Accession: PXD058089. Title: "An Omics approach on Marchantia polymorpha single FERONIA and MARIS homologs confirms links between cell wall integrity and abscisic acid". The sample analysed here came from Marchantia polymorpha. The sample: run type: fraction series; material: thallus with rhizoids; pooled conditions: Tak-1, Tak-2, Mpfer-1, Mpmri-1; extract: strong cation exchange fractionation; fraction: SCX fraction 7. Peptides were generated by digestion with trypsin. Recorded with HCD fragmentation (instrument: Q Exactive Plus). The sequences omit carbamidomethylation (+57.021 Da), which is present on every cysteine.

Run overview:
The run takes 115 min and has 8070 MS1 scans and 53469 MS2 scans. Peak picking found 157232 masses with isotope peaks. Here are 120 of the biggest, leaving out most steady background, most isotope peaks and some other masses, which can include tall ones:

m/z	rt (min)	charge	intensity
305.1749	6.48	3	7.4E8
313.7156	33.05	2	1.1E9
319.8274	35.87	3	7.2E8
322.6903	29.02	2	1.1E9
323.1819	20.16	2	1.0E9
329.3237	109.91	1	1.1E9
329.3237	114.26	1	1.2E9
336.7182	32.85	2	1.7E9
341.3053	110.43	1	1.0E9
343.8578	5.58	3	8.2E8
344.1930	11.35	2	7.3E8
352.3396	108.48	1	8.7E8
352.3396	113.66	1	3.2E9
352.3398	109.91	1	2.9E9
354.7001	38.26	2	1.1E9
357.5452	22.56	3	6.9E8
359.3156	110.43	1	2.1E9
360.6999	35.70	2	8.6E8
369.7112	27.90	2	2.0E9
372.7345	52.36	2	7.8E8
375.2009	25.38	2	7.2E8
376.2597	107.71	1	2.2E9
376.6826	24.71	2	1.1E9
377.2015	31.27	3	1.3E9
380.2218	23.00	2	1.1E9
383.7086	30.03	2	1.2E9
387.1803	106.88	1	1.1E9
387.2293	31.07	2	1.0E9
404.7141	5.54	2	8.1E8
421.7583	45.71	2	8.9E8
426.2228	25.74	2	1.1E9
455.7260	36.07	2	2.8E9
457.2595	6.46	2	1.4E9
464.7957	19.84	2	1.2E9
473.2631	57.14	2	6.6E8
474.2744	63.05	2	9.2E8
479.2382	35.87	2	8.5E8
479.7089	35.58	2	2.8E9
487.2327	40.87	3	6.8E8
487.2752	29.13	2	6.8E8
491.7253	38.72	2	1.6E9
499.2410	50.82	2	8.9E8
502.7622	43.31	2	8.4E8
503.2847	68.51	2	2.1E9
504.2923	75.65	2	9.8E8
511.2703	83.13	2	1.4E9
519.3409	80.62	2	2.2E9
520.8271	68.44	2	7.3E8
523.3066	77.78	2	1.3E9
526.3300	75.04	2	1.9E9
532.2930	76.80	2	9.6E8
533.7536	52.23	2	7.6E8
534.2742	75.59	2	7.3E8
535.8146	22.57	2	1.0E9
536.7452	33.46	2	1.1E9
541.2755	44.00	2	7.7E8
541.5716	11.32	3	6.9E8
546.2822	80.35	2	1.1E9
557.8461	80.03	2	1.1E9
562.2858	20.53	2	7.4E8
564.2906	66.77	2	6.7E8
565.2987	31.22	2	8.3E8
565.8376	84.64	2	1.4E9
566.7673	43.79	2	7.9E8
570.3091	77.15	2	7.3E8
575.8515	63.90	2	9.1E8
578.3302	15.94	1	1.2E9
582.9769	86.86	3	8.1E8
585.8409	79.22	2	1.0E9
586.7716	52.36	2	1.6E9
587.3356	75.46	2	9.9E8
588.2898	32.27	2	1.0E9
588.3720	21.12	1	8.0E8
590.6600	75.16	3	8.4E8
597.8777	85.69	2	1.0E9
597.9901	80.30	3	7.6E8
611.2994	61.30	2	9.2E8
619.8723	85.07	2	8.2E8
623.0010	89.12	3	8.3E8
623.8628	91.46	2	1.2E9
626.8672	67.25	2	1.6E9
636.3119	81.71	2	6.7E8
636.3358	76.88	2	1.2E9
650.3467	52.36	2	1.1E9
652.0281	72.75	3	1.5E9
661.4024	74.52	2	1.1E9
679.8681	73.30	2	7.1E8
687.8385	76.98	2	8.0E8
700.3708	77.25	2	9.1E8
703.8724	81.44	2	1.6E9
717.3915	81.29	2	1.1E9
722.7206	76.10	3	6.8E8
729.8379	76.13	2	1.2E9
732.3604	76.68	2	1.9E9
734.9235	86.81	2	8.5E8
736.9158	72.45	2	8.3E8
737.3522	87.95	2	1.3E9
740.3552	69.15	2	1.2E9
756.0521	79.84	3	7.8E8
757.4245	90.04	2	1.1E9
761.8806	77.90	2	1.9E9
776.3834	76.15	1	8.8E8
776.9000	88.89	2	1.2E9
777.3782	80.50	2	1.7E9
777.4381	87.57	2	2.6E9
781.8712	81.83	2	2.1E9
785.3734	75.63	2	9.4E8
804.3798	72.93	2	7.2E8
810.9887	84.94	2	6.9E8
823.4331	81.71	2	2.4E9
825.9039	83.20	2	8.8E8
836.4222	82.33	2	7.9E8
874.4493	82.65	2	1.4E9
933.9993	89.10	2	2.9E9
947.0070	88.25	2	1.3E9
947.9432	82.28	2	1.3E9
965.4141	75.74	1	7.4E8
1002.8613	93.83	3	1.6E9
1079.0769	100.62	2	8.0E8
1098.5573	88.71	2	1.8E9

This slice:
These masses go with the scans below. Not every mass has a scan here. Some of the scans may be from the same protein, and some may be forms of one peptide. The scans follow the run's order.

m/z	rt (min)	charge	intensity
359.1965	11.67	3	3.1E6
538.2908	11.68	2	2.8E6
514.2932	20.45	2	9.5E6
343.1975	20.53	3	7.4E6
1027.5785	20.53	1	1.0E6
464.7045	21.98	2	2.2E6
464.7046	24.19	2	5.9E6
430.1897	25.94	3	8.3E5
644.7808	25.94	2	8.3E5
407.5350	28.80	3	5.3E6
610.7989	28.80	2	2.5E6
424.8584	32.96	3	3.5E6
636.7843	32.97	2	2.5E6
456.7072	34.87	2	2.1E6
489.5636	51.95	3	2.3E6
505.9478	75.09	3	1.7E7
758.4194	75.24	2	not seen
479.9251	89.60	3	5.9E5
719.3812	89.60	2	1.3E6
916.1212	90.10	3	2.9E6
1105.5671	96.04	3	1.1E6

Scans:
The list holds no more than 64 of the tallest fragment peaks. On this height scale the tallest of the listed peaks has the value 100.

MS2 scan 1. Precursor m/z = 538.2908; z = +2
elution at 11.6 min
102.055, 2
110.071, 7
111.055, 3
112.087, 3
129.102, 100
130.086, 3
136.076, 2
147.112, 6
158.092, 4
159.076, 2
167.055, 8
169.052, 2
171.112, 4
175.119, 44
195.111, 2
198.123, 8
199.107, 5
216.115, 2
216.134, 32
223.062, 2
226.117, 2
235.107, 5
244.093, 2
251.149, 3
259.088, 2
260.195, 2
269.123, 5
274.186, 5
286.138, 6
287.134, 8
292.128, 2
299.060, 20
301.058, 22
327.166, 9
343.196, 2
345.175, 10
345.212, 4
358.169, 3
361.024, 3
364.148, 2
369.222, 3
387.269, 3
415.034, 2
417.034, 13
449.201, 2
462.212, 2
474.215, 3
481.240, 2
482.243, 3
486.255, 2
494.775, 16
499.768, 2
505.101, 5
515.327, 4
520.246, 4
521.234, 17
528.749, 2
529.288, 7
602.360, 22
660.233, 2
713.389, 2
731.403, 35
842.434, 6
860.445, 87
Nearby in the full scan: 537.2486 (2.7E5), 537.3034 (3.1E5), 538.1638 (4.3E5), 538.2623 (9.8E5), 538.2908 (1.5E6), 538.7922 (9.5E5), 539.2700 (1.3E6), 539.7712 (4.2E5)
Best match: SKEESQIVR
Probability: 0.99
Close rivals: none
Fragment ions: [(102.055, "imm(E)"), (112.087, "imm(R-17)"), (158.092, "y1-17"), (175.119, "y1"), (198.123, "b2-18"), (199.107, "b2-17"), (216.134, "b2"), (274.186, "y2"), (327.166, "b3-18"), (345.175, "b3"), (387.269, "y3"), (474.215, "b4"), (486.255, "y8-17^2"), (494.775, "y8^2"), (515.327, "y4"), (529.288, "precursor-18^2"), (602.360, "y5"), (713.389, "y6-18"), (731.403, "y6"), (842.434, "y7-18"), (860.445, "y7")]

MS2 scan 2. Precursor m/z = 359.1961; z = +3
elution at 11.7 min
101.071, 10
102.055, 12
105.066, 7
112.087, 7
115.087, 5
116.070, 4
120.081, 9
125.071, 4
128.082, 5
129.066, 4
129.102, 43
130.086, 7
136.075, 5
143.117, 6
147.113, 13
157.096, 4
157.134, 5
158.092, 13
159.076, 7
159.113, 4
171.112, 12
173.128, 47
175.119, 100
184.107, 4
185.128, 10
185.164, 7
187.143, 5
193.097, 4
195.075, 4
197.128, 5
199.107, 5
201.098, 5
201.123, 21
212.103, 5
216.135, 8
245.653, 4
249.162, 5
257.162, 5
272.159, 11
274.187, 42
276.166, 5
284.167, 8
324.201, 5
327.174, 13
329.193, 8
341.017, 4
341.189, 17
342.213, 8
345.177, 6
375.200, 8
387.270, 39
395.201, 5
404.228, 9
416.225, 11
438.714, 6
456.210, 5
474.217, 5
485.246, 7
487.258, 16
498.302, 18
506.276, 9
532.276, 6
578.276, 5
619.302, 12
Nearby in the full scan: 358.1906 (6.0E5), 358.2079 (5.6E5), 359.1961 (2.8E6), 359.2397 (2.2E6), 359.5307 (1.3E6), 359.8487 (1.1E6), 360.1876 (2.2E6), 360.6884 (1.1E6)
The same neutral mass as scan 1, at another charge and at about the same time. Shared peaks include that scan's b2, b3, b4, y1, y2 and y3.
Best match: SKEESQIVR
Probability: 0.99
Close rivals: none
Fragment ions: [(101.071, "imm(Q)"), (102.055, "imm(E)"), (112.087, "imm(R-17)"), (158.092, "y1-17"), (175.119, "y1"), (199.107, "b2-17"), (216.135, "b2"), (257.162, "y2-17"), (274.187, "y2"), (345.177, "b3"), (387.270, "y3"), (456.210, "b4-18"), (474.217, "b4"), (498.302, "y4-17")]

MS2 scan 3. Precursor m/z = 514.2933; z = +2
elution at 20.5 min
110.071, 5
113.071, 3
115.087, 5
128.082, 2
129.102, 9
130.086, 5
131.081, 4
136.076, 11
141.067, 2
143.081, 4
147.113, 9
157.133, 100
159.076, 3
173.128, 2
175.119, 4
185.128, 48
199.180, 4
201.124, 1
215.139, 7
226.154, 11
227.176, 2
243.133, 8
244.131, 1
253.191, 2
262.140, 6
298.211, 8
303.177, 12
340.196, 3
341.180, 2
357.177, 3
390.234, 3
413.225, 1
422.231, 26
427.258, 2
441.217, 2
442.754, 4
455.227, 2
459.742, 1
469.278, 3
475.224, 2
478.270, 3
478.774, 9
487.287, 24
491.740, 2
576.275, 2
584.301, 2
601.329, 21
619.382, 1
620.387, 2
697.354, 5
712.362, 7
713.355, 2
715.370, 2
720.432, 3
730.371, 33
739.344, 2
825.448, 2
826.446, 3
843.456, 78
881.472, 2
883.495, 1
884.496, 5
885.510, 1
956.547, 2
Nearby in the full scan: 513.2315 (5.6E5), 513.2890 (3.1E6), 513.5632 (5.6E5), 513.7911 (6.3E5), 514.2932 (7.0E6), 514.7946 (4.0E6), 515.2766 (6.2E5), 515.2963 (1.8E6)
Best match: AILENPKDK
Probability: 0.99
Close rivals: none
Fragment ions: [(129.102, "y1-18"), (130.086, "y1-17"), (147.113, "y1"), (157.133, "a2"), (185.128, "b2"), (199.180, "internal IL-28"), (215.139, "internal LE-28"), (226.154, "internal PK"), (227.176, "internal IL"), (243.133, "internal LE"), (244.131, "y2-18"), (262.140, "y2"), (298.211, "b3"), (340.196, "internal NPK"), (341.180, "internal PKD"), (357.177, "y6-17^2"), (390.234, "y3"), (413.225, "y7-18^2"), (422.231, "y7^2"), (427.258, "b4"), (455.227, "internal NPKD"), (469.278, "y4-18"), (478.774, "y8^2"), (487.287, "y4"), (584.301, "y5-17"), (601.329, "y5"), (712.362, "y6-18"), (730.371, "y6"), (825.448, "y7-18"), (843.456, "y7"), (881.472, "b8"), (956.547, "y8")]

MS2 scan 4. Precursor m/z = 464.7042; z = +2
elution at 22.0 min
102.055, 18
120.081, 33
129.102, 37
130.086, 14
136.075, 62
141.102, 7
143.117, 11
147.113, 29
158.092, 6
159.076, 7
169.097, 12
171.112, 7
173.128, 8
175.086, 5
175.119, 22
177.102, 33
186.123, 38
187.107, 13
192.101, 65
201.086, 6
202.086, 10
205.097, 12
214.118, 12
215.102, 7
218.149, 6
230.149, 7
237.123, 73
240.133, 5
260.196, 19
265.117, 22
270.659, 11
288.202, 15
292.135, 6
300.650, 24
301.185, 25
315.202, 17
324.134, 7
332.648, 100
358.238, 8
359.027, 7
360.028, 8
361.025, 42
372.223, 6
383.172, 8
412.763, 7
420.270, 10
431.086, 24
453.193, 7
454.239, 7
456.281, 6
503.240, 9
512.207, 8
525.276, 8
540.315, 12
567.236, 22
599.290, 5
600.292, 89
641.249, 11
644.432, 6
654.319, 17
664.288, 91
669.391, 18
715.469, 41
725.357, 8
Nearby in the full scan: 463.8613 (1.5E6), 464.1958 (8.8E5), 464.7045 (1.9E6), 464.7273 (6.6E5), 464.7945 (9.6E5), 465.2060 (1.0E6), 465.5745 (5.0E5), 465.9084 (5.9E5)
Best match: YTPNMM(ox)R
Probability: 0.55
Close rivals: YTPNM(ox)MR (prob. 0.45)
Fragment ions for the first candidate: [(136.075, "imm(Y)"), (158.092, "y1-17"), (175.119, "y1"), (237.123, "a2"), (265.117, "b2"), (300.650, "y5-64^2"), (324.134, "y5-17^2"), (332.648, "y5^2"), (383.172, "y6^2"), (453.193, "y3"), (503.240, "y4-64"), (567.236, "y4"), (600.292, "y5-64"), (664.288, "y5")]
Likely co-fragmented peptide: RAPEAEAEPAAPGK (3+), giving y1 147.113, y3 301.185, y4 372.223, b4 454.239, b5 525.276, y6 540.315, b6 654.319, b7 725.357

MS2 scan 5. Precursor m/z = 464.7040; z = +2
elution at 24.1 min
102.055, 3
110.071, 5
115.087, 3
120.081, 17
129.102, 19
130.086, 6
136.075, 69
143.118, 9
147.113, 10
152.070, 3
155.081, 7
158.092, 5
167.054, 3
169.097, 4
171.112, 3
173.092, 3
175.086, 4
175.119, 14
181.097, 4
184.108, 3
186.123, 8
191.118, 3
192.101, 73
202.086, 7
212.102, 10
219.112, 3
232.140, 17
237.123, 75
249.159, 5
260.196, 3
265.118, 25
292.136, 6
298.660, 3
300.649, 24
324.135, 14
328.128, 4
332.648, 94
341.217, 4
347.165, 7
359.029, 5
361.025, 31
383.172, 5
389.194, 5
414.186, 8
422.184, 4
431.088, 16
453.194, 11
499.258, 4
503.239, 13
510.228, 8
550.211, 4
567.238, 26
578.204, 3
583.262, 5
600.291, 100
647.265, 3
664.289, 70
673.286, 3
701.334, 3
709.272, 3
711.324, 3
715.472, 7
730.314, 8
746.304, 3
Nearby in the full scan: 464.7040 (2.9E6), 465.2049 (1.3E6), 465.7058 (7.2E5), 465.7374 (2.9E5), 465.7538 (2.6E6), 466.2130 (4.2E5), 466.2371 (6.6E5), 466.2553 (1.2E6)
Best match: YTPNMM(ox)R
Probability: 0.55
Close rivals: YTPNM(ox)MR (prob. 0.45)
Fragment ions for the first candidate: [(136.075, "imm(Y)"), (158.092, "y1-17"), (175.119, "y1"), (184.108, "internal PN-28"), (212.102, "internal PN"), (237.123, "a2"), (265.118, "b2"), (300.649, "y5-64^2"), (324.135, "y5-17^2"), (332.648, "y5^2"), (383.172, "y6^2"), (389.194, "y3-64"), (453.194, "y3"), (503.239, "y4-64"), (550.211, "y4-17"), (567.238, "y4"), (600.291, "y5-64"), (647.265, "y5-17"), (664.289, "y5"), (701.334, "y6-64")]

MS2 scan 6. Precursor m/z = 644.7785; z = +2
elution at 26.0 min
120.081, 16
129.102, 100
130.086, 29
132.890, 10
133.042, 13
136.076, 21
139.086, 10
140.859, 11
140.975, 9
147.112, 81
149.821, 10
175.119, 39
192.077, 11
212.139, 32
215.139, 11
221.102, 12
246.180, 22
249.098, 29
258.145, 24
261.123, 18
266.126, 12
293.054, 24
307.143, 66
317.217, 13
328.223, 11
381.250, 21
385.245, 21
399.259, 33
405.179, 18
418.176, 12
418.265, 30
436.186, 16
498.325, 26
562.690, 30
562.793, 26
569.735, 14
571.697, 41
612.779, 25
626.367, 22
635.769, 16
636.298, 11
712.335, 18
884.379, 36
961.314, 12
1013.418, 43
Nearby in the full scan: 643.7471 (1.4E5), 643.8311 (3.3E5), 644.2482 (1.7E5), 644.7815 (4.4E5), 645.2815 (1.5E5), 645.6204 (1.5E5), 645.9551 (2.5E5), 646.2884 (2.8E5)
Best match: M(ox)KEGDYLECK
Probability: 0.99
Close rivals: none
Fragment ions: [(129.102, "y1-18"), (130.086, "y1-17"), (133.042, "imm(C(cam))"), (136.076, "imm(Y)"), (147.112, "y1"), (212.139, "b2-64"), (307.143, "y2"), (405.179, "b3"), (418.176, "y3-18"), (436.186, "y3"), (612.779, "precursor-64^2"), (635.769, "precursor-18^2"), (712.335, "y5"), (884.379, "y7"), (1013.418, "y8")]

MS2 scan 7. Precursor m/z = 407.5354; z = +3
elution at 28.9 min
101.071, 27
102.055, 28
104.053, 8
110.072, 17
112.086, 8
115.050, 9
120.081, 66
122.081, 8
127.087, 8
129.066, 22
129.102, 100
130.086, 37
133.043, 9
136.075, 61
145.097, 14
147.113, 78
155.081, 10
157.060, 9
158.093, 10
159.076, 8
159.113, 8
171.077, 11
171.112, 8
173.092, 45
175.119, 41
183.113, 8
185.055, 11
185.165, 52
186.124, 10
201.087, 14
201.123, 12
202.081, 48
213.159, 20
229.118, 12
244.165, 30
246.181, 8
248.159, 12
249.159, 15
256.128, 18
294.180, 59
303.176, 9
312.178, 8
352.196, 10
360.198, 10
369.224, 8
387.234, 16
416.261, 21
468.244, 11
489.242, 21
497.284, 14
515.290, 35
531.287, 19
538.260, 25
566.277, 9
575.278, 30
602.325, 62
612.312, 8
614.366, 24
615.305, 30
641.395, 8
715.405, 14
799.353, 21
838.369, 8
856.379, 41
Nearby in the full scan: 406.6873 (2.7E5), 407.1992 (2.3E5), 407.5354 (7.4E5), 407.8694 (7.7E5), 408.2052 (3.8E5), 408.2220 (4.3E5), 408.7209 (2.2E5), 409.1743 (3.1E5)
Best match: AGSVRPDEDFK
Probability: 0.85
Close rivals: none of these (prob. 0.15)
Fragment ions: [(101.071, "a2"), (102.055, "imm(E)"), (112.086, "imm(R-17)"), (120.081, "imm(F)"), (129.066, "b2"), (129.102, "y1-18"), (130.086, "y1-17"), (147.113, "y1"), (294.180, "y2"), (566.277, "y10-18^2"), (575.278, "y10^2")]

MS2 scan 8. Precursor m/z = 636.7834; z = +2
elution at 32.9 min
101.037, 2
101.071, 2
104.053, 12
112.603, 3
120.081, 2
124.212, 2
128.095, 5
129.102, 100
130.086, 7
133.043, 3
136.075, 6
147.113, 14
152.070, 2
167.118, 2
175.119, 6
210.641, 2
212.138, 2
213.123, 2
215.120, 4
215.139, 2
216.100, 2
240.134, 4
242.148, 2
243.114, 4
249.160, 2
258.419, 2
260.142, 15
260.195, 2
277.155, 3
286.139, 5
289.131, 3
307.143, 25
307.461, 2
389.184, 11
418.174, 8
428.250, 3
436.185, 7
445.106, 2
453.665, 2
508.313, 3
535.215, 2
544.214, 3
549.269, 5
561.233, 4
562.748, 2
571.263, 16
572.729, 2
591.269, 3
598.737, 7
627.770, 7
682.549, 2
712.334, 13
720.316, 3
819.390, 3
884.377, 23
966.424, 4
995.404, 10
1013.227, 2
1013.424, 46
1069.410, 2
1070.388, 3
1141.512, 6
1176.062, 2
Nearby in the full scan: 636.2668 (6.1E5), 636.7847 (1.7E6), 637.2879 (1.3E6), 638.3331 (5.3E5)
Compared with scan 6, this peptide measures about 15.99 Da lighter. The peaks in common include scan 6's y1, y2, y3, y5, y7 and y8. Moved by the same mass: that scan's b3 to 389.184.
Best match: MKEGDYLECK
Probability: 0.99
Close rivals: none
Fragment ions: [(104.053, "imm(M)"), (129.102, "y1-18"), (130.086, "y1-17"), (133.043, "imm(C(cam))"), (136.075, "imm(Y)"), (147.113, "y1"), (243.114, "b2-17"), (249.160, "internal YL-28"), (260.142, "b2"), (277.155, "internal YL"), (289.131, "y2-18"), (307.143, "y2"), (389.184, "b3"), (418.174, "y3-18"), (436.185, "y3"), (549.269, "y4"), (561.233, "b5"), (562.748, "y9-17^2"), (571.263, "y9^2"), (712.334, "y5"), (884.377, "y7"), (966.424, "b8"), (995.404, "y8-18"), (1013.424, "y8"), (1141.512, "y9")]

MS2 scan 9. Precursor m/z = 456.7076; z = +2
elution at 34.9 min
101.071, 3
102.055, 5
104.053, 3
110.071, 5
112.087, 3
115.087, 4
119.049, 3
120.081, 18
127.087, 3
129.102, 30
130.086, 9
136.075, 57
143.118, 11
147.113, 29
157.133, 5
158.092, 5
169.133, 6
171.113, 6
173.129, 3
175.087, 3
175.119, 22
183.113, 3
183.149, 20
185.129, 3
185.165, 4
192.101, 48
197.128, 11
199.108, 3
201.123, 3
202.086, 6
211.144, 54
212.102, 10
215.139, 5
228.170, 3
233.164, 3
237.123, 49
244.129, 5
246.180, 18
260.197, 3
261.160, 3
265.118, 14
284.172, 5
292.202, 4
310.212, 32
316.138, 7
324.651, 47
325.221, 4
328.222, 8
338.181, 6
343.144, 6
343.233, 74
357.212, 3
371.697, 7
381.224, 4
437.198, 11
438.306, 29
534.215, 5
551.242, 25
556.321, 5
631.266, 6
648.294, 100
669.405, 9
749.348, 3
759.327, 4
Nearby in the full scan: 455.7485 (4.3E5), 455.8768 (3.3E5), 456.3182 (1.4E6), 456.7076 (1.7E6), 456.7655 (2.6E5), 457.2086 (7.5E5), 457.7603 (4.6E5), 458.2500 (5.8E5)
Best match: YTPNMMR
Probability: 0.99
Close rivals: none
Fragment ions: [(104.053, "imm(M)"), (112.087, "imm(R-17)"), (136.075, "imm(Y)"), (158.092, "y1-17"), (175.119, "y1"), (237.123, "a2"), (265.118, "b2"), (316.138, "y5-17^2"), (324.651, "y5^2"), (343.144, "internal PNM"), (437.198, "y3"), (534.215, "y4-17"), (551.242, "y4"), (631.266, "y5-17"), (648.294, "y5"), (749.348, "y6")]

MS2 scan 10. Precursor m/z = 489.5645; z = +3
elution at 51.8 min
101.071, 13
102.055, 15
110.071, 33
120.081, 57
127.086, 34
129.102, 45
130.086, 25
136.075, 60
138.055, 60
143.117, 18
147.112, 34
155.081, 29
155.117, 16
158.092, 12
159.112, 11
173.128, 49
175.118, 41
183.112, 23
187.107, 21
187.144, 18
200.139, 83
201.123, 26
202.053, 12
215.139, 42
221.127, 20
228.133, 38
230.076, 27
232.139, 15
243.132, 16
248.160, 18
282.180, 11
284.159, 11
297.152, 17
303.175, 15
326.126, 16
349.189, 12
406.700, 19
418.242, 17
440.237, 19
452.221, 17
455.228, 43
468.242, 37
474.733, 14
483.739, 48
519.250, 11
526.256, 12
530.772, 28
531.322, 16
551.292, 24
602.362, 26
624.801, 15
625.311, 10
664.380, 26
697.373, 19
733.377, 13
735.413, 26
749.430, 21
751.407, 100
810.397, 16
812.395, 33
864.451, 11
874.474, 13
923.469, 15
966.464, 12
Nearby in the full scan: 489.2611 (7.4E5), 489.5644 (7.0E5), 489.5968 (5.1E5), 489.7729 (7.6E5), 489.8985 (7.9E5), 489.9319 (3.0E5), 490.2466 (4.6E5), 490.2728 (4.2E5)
Best match: AM(ox)GMHLDNLGYTK
Probability: 0.95
Close rivals: none
Fragment ions: [(110.071, "imm(H)"), (129.102, "y1-18"), (130.086, "y1-17"), (136.075, "imm(Y)"), (147.112, "y1"), (155.081, "b2-64"), (248.160, "y2"), (468.242, "y4"), (530.772, "y9^2"), (624.801, "y11^2"), (810.397, "y7"), (923.469, "y8")]

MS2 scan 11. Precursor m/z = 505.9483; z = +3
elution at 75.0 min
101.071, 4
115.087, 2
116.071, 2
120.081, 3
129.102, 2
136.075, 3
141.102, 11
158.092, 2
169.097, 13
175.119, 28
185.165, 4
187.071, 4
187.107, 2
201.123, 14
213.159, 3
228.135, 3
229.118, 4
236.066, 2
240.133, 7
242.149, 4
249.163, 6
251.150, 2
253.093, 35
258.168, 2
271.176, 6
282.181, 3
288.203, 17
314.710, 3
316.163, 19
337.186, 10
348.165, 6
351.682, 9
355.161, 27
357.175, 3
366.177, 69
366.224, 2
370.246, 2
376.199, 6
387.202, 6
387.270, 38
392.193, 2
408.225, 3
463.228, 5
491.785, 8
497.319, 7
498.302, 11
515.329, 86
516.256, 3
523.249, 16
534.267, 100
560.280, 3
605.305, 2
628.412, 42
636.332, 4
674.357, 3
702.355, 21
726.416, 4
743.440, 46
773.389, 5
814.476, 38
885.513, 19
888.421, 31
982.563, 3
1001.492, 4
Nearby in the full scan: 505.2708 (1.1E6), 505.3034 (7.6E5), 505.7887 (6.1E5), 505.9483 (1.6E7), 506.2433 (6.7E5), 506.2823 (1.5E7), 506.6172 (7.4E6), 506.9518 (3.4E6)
Best match: DHLPAPAADIQVLR
Probability: 0.99
Close rivals: none
Fragment ions: [(101.071, "imm(Q)"), (141.102, "internal PA-28"), (158.092, "y1-17"), (169.097, "internal PA"), (175.119, "y1"), (185.165, "internal VL-28"), (187.071, "internal AD"), (201.123, "internal DI-28"), (213.159, "internal VL"), (228.135, "internal QV"), (229.118, "internal DI"), (240.133, "internal APA"), (242.149, "internal IQ"), (251.150, "internal HL"), (253.093, "b2"), (258.168, "y4^2"), (271.176, "y2-17"), (282.181, "internal LPA"), (288.203, "y2"), (314.710, "y5^2"), (316.163, "b6^2"), (337.186, "internal PAPA"), (348.165, "b3-18"), (351.682, "b7^2"), (355.161, "internal PAAD"), (357.175, "internal DIQ"), (366.177, "b3"), (370.246, "y3-17"), (387.202, "b8^2"), (387.270, "y3"), (408.225, "internal PAPAA"), (463.228, "b4"), (491.785, "y9^2"), (497.319, "y4-18"), (498.302, "y4-17"), (515.329, "y4"), (516.256, "b5-18"), (523.249, "internal PAPAAD"), (534.267, "b5"), (628.412, "y5"), (674.357, "a7"), (702.355, "b7"), (726.416, "y6-17"), (743.440, "y6"), (773.389, "b8"), (814.476, "y7"), (885.513, "y8"), (888.421, "b9"), (982.563, "y9")]

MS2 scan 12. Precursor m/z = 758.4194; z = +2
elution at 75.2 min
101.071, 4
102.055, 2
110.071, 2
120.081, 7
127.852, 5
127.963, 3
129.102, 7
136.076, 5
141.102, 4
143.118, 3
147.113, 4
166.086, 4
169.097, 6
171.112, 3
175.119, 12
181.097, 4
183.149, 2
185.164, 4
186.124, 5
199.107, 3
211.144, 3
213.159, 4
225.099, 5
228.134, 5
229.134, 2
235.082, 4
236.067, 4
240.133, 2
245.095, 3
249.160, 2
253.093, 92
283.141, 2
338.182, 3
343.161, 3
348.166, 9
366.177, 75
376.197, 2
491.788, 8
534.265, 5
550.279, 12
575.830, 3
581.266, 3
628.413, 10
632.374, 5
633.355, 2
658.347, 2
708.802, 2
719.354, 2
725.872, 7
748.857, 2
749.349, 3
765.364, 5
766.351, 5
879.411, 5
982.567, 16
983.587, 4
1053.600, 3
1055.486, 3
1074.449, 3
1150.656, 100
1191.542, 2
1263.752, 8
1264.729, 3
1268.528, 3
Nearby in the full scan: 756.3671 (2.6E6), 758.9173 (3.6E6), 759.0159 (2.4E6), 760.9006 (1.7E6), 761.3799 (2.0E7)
Same neutral mass as scan 11, in a different charge state and at about the same time. The peaks in common include scan 11's b2, b3, b5, y1, y5, y9 and y9^2.
Best match: DHLPAPAADIQVLR
Probability: 0.90
Close rivals: none
Fragment ions: [(101.071, "imm(Q)"), (110.071, "imm(H)"), (141.102, "internal PA-28"), (169.097, "internal PA"), (175.119, "y1"), (183.149, "internal LP-28"), (185.164, "internal VL-28"), (211.144, "internal LP"), (213.159, "internal VL"), (225.099, "a2"), (228.134, "internal QV"), (235.082, "b2-18"), (240.133, "internal APA"), (253.093, "b2"), (338.182, "a3"), (348.166, "b3-18"), (366.177, "b3"), (491.788, "y9^2"), (534.265, "b5"), (575.830, "y11^2"), (628.413, "y5"), (632.374, "y12^2"), (982.567, "y9"), (1053.600, "y10"), (1150.656, "y11")]

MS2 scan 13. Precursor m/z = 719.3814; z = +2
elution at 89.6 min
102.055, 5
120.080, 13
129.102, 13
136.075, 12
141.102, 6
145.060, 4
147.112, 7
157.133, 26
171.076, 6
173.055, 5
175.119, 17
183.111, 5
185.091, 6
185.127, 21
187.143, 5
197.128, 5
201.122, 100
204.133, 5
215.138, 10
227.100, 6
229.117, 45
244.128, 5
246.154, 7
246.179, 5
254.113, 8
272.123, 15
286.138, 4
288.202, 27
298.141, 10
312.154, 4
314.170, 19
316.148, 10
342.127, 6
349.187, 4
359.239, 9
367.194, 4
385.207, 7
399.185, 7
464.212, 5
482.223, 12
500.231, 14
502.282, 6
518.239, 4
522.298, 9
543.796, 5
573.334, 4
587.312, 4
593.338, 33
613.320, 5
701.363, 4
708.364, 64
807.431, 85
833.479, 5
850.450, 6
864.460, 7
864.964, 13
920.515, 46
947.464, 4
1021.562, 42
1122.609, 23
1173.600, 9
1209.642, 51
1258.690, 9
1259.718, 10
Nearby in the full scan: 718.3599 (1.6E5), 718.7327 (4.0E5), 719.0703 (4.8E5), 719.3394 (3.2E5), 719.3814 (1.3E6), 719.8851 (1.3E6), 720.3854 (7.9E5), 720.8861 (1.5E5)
Best match: DISTTLVDAYLAR
Probability: 0.99
Close rivals: none
Fragment ions: [(136.075, "imm(Y)"), (157.133, "internal LA-28"), (175.119, "y1"), (185.127, "internal LA"), (187.143, "internal TL-28"), (197.128, "internal TL-18"), (201.122, "a2"), (215.138, "internal TL"), (229.117, "b2"), (246.154, "y2"), (286.138, "internal VDA"), (298.141, "b3-18"), (316.148, "b3"), (359.239, "y3"), (399.185, "b4-18"), (500.231, "b5-18"), (502.282, "y9-18^2"), (518.239, "b5"), (522.298, "y4"), (593.338, "y5"), (613.320, "b6-18"), (708.364, "y6"), (807.431, "y7"), (920.515, "y8"), (1021.562, "y9"), (1122.609, "y10"), (1209.642, "y11")]

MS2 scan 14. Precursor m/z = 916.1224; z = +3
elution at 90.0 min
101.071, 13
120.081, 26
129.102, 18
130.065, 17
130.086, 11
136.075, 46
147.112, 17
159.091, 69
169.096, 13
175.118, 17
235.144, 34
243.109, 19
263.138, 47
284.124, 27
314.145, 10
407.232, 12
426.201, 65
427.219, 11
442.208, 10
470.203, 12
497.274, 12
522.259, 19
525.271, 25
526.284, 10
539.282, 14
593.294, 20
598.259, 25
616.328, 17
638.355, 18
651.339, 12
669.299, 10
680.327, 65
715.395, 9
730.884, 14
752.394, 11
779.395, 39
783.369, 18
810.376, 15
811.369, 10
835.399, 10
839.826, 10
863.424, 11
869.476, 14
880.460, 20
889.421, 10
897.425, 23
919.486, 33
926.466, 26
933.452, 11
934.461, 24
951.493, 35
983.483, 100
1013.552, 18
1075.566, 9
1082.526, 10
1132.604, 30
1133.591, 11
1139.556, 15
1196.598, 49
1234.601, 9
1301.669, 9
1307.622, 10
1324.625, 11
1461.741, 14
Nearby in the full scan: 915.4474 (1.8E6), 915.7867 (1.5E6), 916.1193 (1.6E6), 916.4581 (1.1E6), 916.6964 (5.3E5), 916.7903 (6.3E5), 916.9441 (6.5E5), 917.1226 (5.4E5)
Best match: VYYVLNQAPADWQGGVGFVSADM(ox)IK isolated at M+2
Probability: 0.99
Close rivals: none
Fragment ions: [(101.071, "imm(Q)"), (120.081, "imm(F)"), (129.102, "y1-18"), (130.086, "y1-17"), (136.075, "imm(Y)"), (147.112, "y1"), (159.091, "imm(W)"), (169.096, "internal AP"), (235.144, "a2"), (243.109, "internal NQ"), (263.138, "b2"), (284.124, "internal PAD"), (314.145, "internal NQA"), (407.232, "y3"), (426.201, "b3"), (470.203, "internal PADW"), (497.274, "a4"), (522.259, "y4"), (525.271, "b4"), (539.282, "internal YYVL"), (593.294, "y5"), (598.259, "internal PADWQ"), (616.328, "y6-64"), (638.355, "b5"), (680.327, "y6"), (715.395, "y7-64"), (752.394, "b6"), (779.395, "y7"), (863.424, "b7-17"), (880.460, "b7"), (897.425, "y17^2"), (919.486, "y9-64"), (926.466, "y8"), (934.461, "b8-17"), (951.493, "b8"), (983.483, "y9"), (1132.604, "y12-64"), (1139.556, "y11"), (1196.598, "y12"), (1234.601, "b11"), (1307.622, "y13-17")]

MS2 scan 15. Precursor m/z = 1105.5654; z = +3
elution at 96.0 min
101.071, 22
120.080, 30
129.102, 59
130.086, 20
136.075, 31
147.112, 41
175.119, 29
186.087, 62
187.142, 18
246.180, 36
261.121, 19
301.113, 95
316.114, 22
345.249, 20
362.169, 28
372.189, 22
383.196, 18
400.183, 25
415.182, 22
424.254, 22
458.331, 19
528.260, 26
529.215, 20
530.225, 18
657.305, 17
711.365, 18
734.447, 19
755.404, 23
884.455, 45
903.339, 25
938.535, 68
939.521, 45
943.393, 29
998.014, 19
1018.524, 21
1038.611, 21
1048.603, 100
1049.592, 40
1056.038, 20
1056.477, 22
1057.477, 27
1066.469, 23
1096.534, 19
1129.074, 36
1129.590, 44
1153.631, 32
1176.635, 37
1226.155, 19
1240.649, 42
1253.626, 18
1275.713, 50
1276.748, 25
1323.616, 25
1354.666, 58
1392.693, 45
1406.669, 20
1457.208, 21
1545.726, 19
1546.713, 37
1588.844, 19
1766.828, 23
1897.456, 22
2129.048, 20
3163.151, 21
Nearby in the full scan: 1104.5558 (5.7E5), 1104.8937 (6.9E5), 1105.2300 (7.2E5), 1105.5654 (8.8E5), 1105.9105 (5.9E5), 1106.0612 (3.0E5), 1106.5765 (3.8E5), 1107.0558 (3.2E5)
Best match: GQDVEGEEVIKPYTPTTLDSDVGFFELVVK isolated at M+3
Probability: 0.90
Close rivals: none
Fragment ions: [(101.071, "imm(Q)"), (120.080, "imm(F)"), (129.102, "y1-18"), (130.086, "y1-17"), (136.075, "imm(Y)"), (147.112, "y1"), (186.087, "b2"), (246.180, "y2"), (301.113, "b3"), (316.114, "internal EGE"), (345.249, "y3"), (362.169, "internal PYT"), (372.189, "a4"), (400.183, "b4"), (415.182, "internal VEGE"), (458.331, "y4"), (528.260, "internal PTTLD"), (529.215, "b5"), (734.447, "y6"), (938.535, "y8"), (943.393, "b9"), (1056.038, "y19-17^2"), (1056.477, "b10"), (1057.477, "b10 iso1"), (1176.635, "y21-17^2"), (1226.155, "y22-17^2"), (1354.666, "y12"), (1545.726, "b14")]

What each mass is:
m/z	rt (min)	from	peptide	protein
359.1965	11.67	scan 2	SKEESQIVR	Glycerol-3-phosphate dehydrogenase [NAD(+)] (A0A176VRQ6)
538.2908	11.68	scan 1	SKEESQIVR	Glycerol-3-phosphate dehydrogenase [NAD(+)] (A0A176VRQ6)
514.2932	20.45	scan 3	AILENPKDK	NADH-cytochrome b5 reductase (A0A176WGT6)
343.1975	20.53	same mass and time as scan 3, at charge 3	AILENPKDK	NADH-cytochrome b5 reductase (A0A176WGT6)
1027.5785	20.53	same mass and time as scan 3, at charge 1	AILENPKDK	NADH-cytochrome b5 reductase (A0A176WGT6)
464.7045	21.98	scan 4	YTPNMM(ox)R (site uncertain)	NADH-cytochrome b5 reductase (A0A176WGT6)
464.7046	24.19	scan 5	YTPNMM(ox)R (site uncertain)	NADH-cytochrome b5 reductase (A0A176WGT6)
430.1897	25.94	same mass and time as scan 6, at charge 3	M(ox)KEGDYLECK	NADH-cytochrome b5 reductase (A0A176WGT6)
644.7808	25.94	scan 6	M(ox)KEGDYLECK	NADH-cytochrome b5 reductase (A0A176WGT6)
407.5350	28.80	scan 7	AGSVRPDEDFK	DNA topoisomerase (A0A2R6XBA7)
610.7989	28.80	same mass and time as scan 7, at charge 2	AGSVRPDEDFK	DNA topoisomerase (A0A2R6XBA7)
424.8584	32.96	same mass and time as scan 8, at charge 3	MKEGDYLECK	NADH-cytochrome b5 reductase (A0A176WGT6)
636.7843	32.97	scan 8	MKEGDYLECK	NADH-cytochrome b5 reductase (A0A176WGT6)
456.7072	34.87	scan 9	YTPNMMR	NADH-cytochrome b5 reductase (A0A176WGT6)
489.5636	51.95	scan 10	AM(ox)GMHLDNLGYTK	NADH-cytochrome b5 reductase (A0A176WGT6)
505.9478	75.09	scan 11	DHLPAPAADIQVLR	NADH-cytochrome b5 reductase (A0A176WGT6)
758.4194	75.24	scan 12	DHLPAPAADIQVLR	NADH-cytochrome b5 reductase (A0A176WGT6)
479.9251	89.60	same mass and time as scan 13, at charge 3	DISTTLVDAYLAR	DNA topoisomerase (A0A2R6XBA7)
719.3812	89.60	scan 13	DISTTLVDAYLAR	DNA topoisomerase (A0A2R6XBA7)
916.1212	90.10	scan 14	VYYVLNQAPADWQGGVGFVSADM(ox)IK isolated at M+2	NADH-cytochrome b5 reductase (A0A176WGT6)
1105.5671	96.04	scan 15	GQDVEGEEVIKPYTPTTLDSDVGFFELVVK isolated at M+3	NADH-cytochrome b5 reductase (A0A176WGT6)

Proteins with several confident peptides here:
- Scans 3, 4, 5, 6, 8, 9, 10, 11, 12, 14 and 15: 7 peptides of NADH-cytochrome b5 reductase (AXG93_3017s1070, A0A176WGT6). These scans cover residues 134-163, 205-214, 222-228, 248-256, 290-328 and 337-349 of its 355 residues.
- Scans 7 and 13: 2 peptides of DNA topoisomerase (MARPO_0025s0095, A0A2R6XBA7). These scans cover residues 304-314 and 395-407 of its 1203 residues.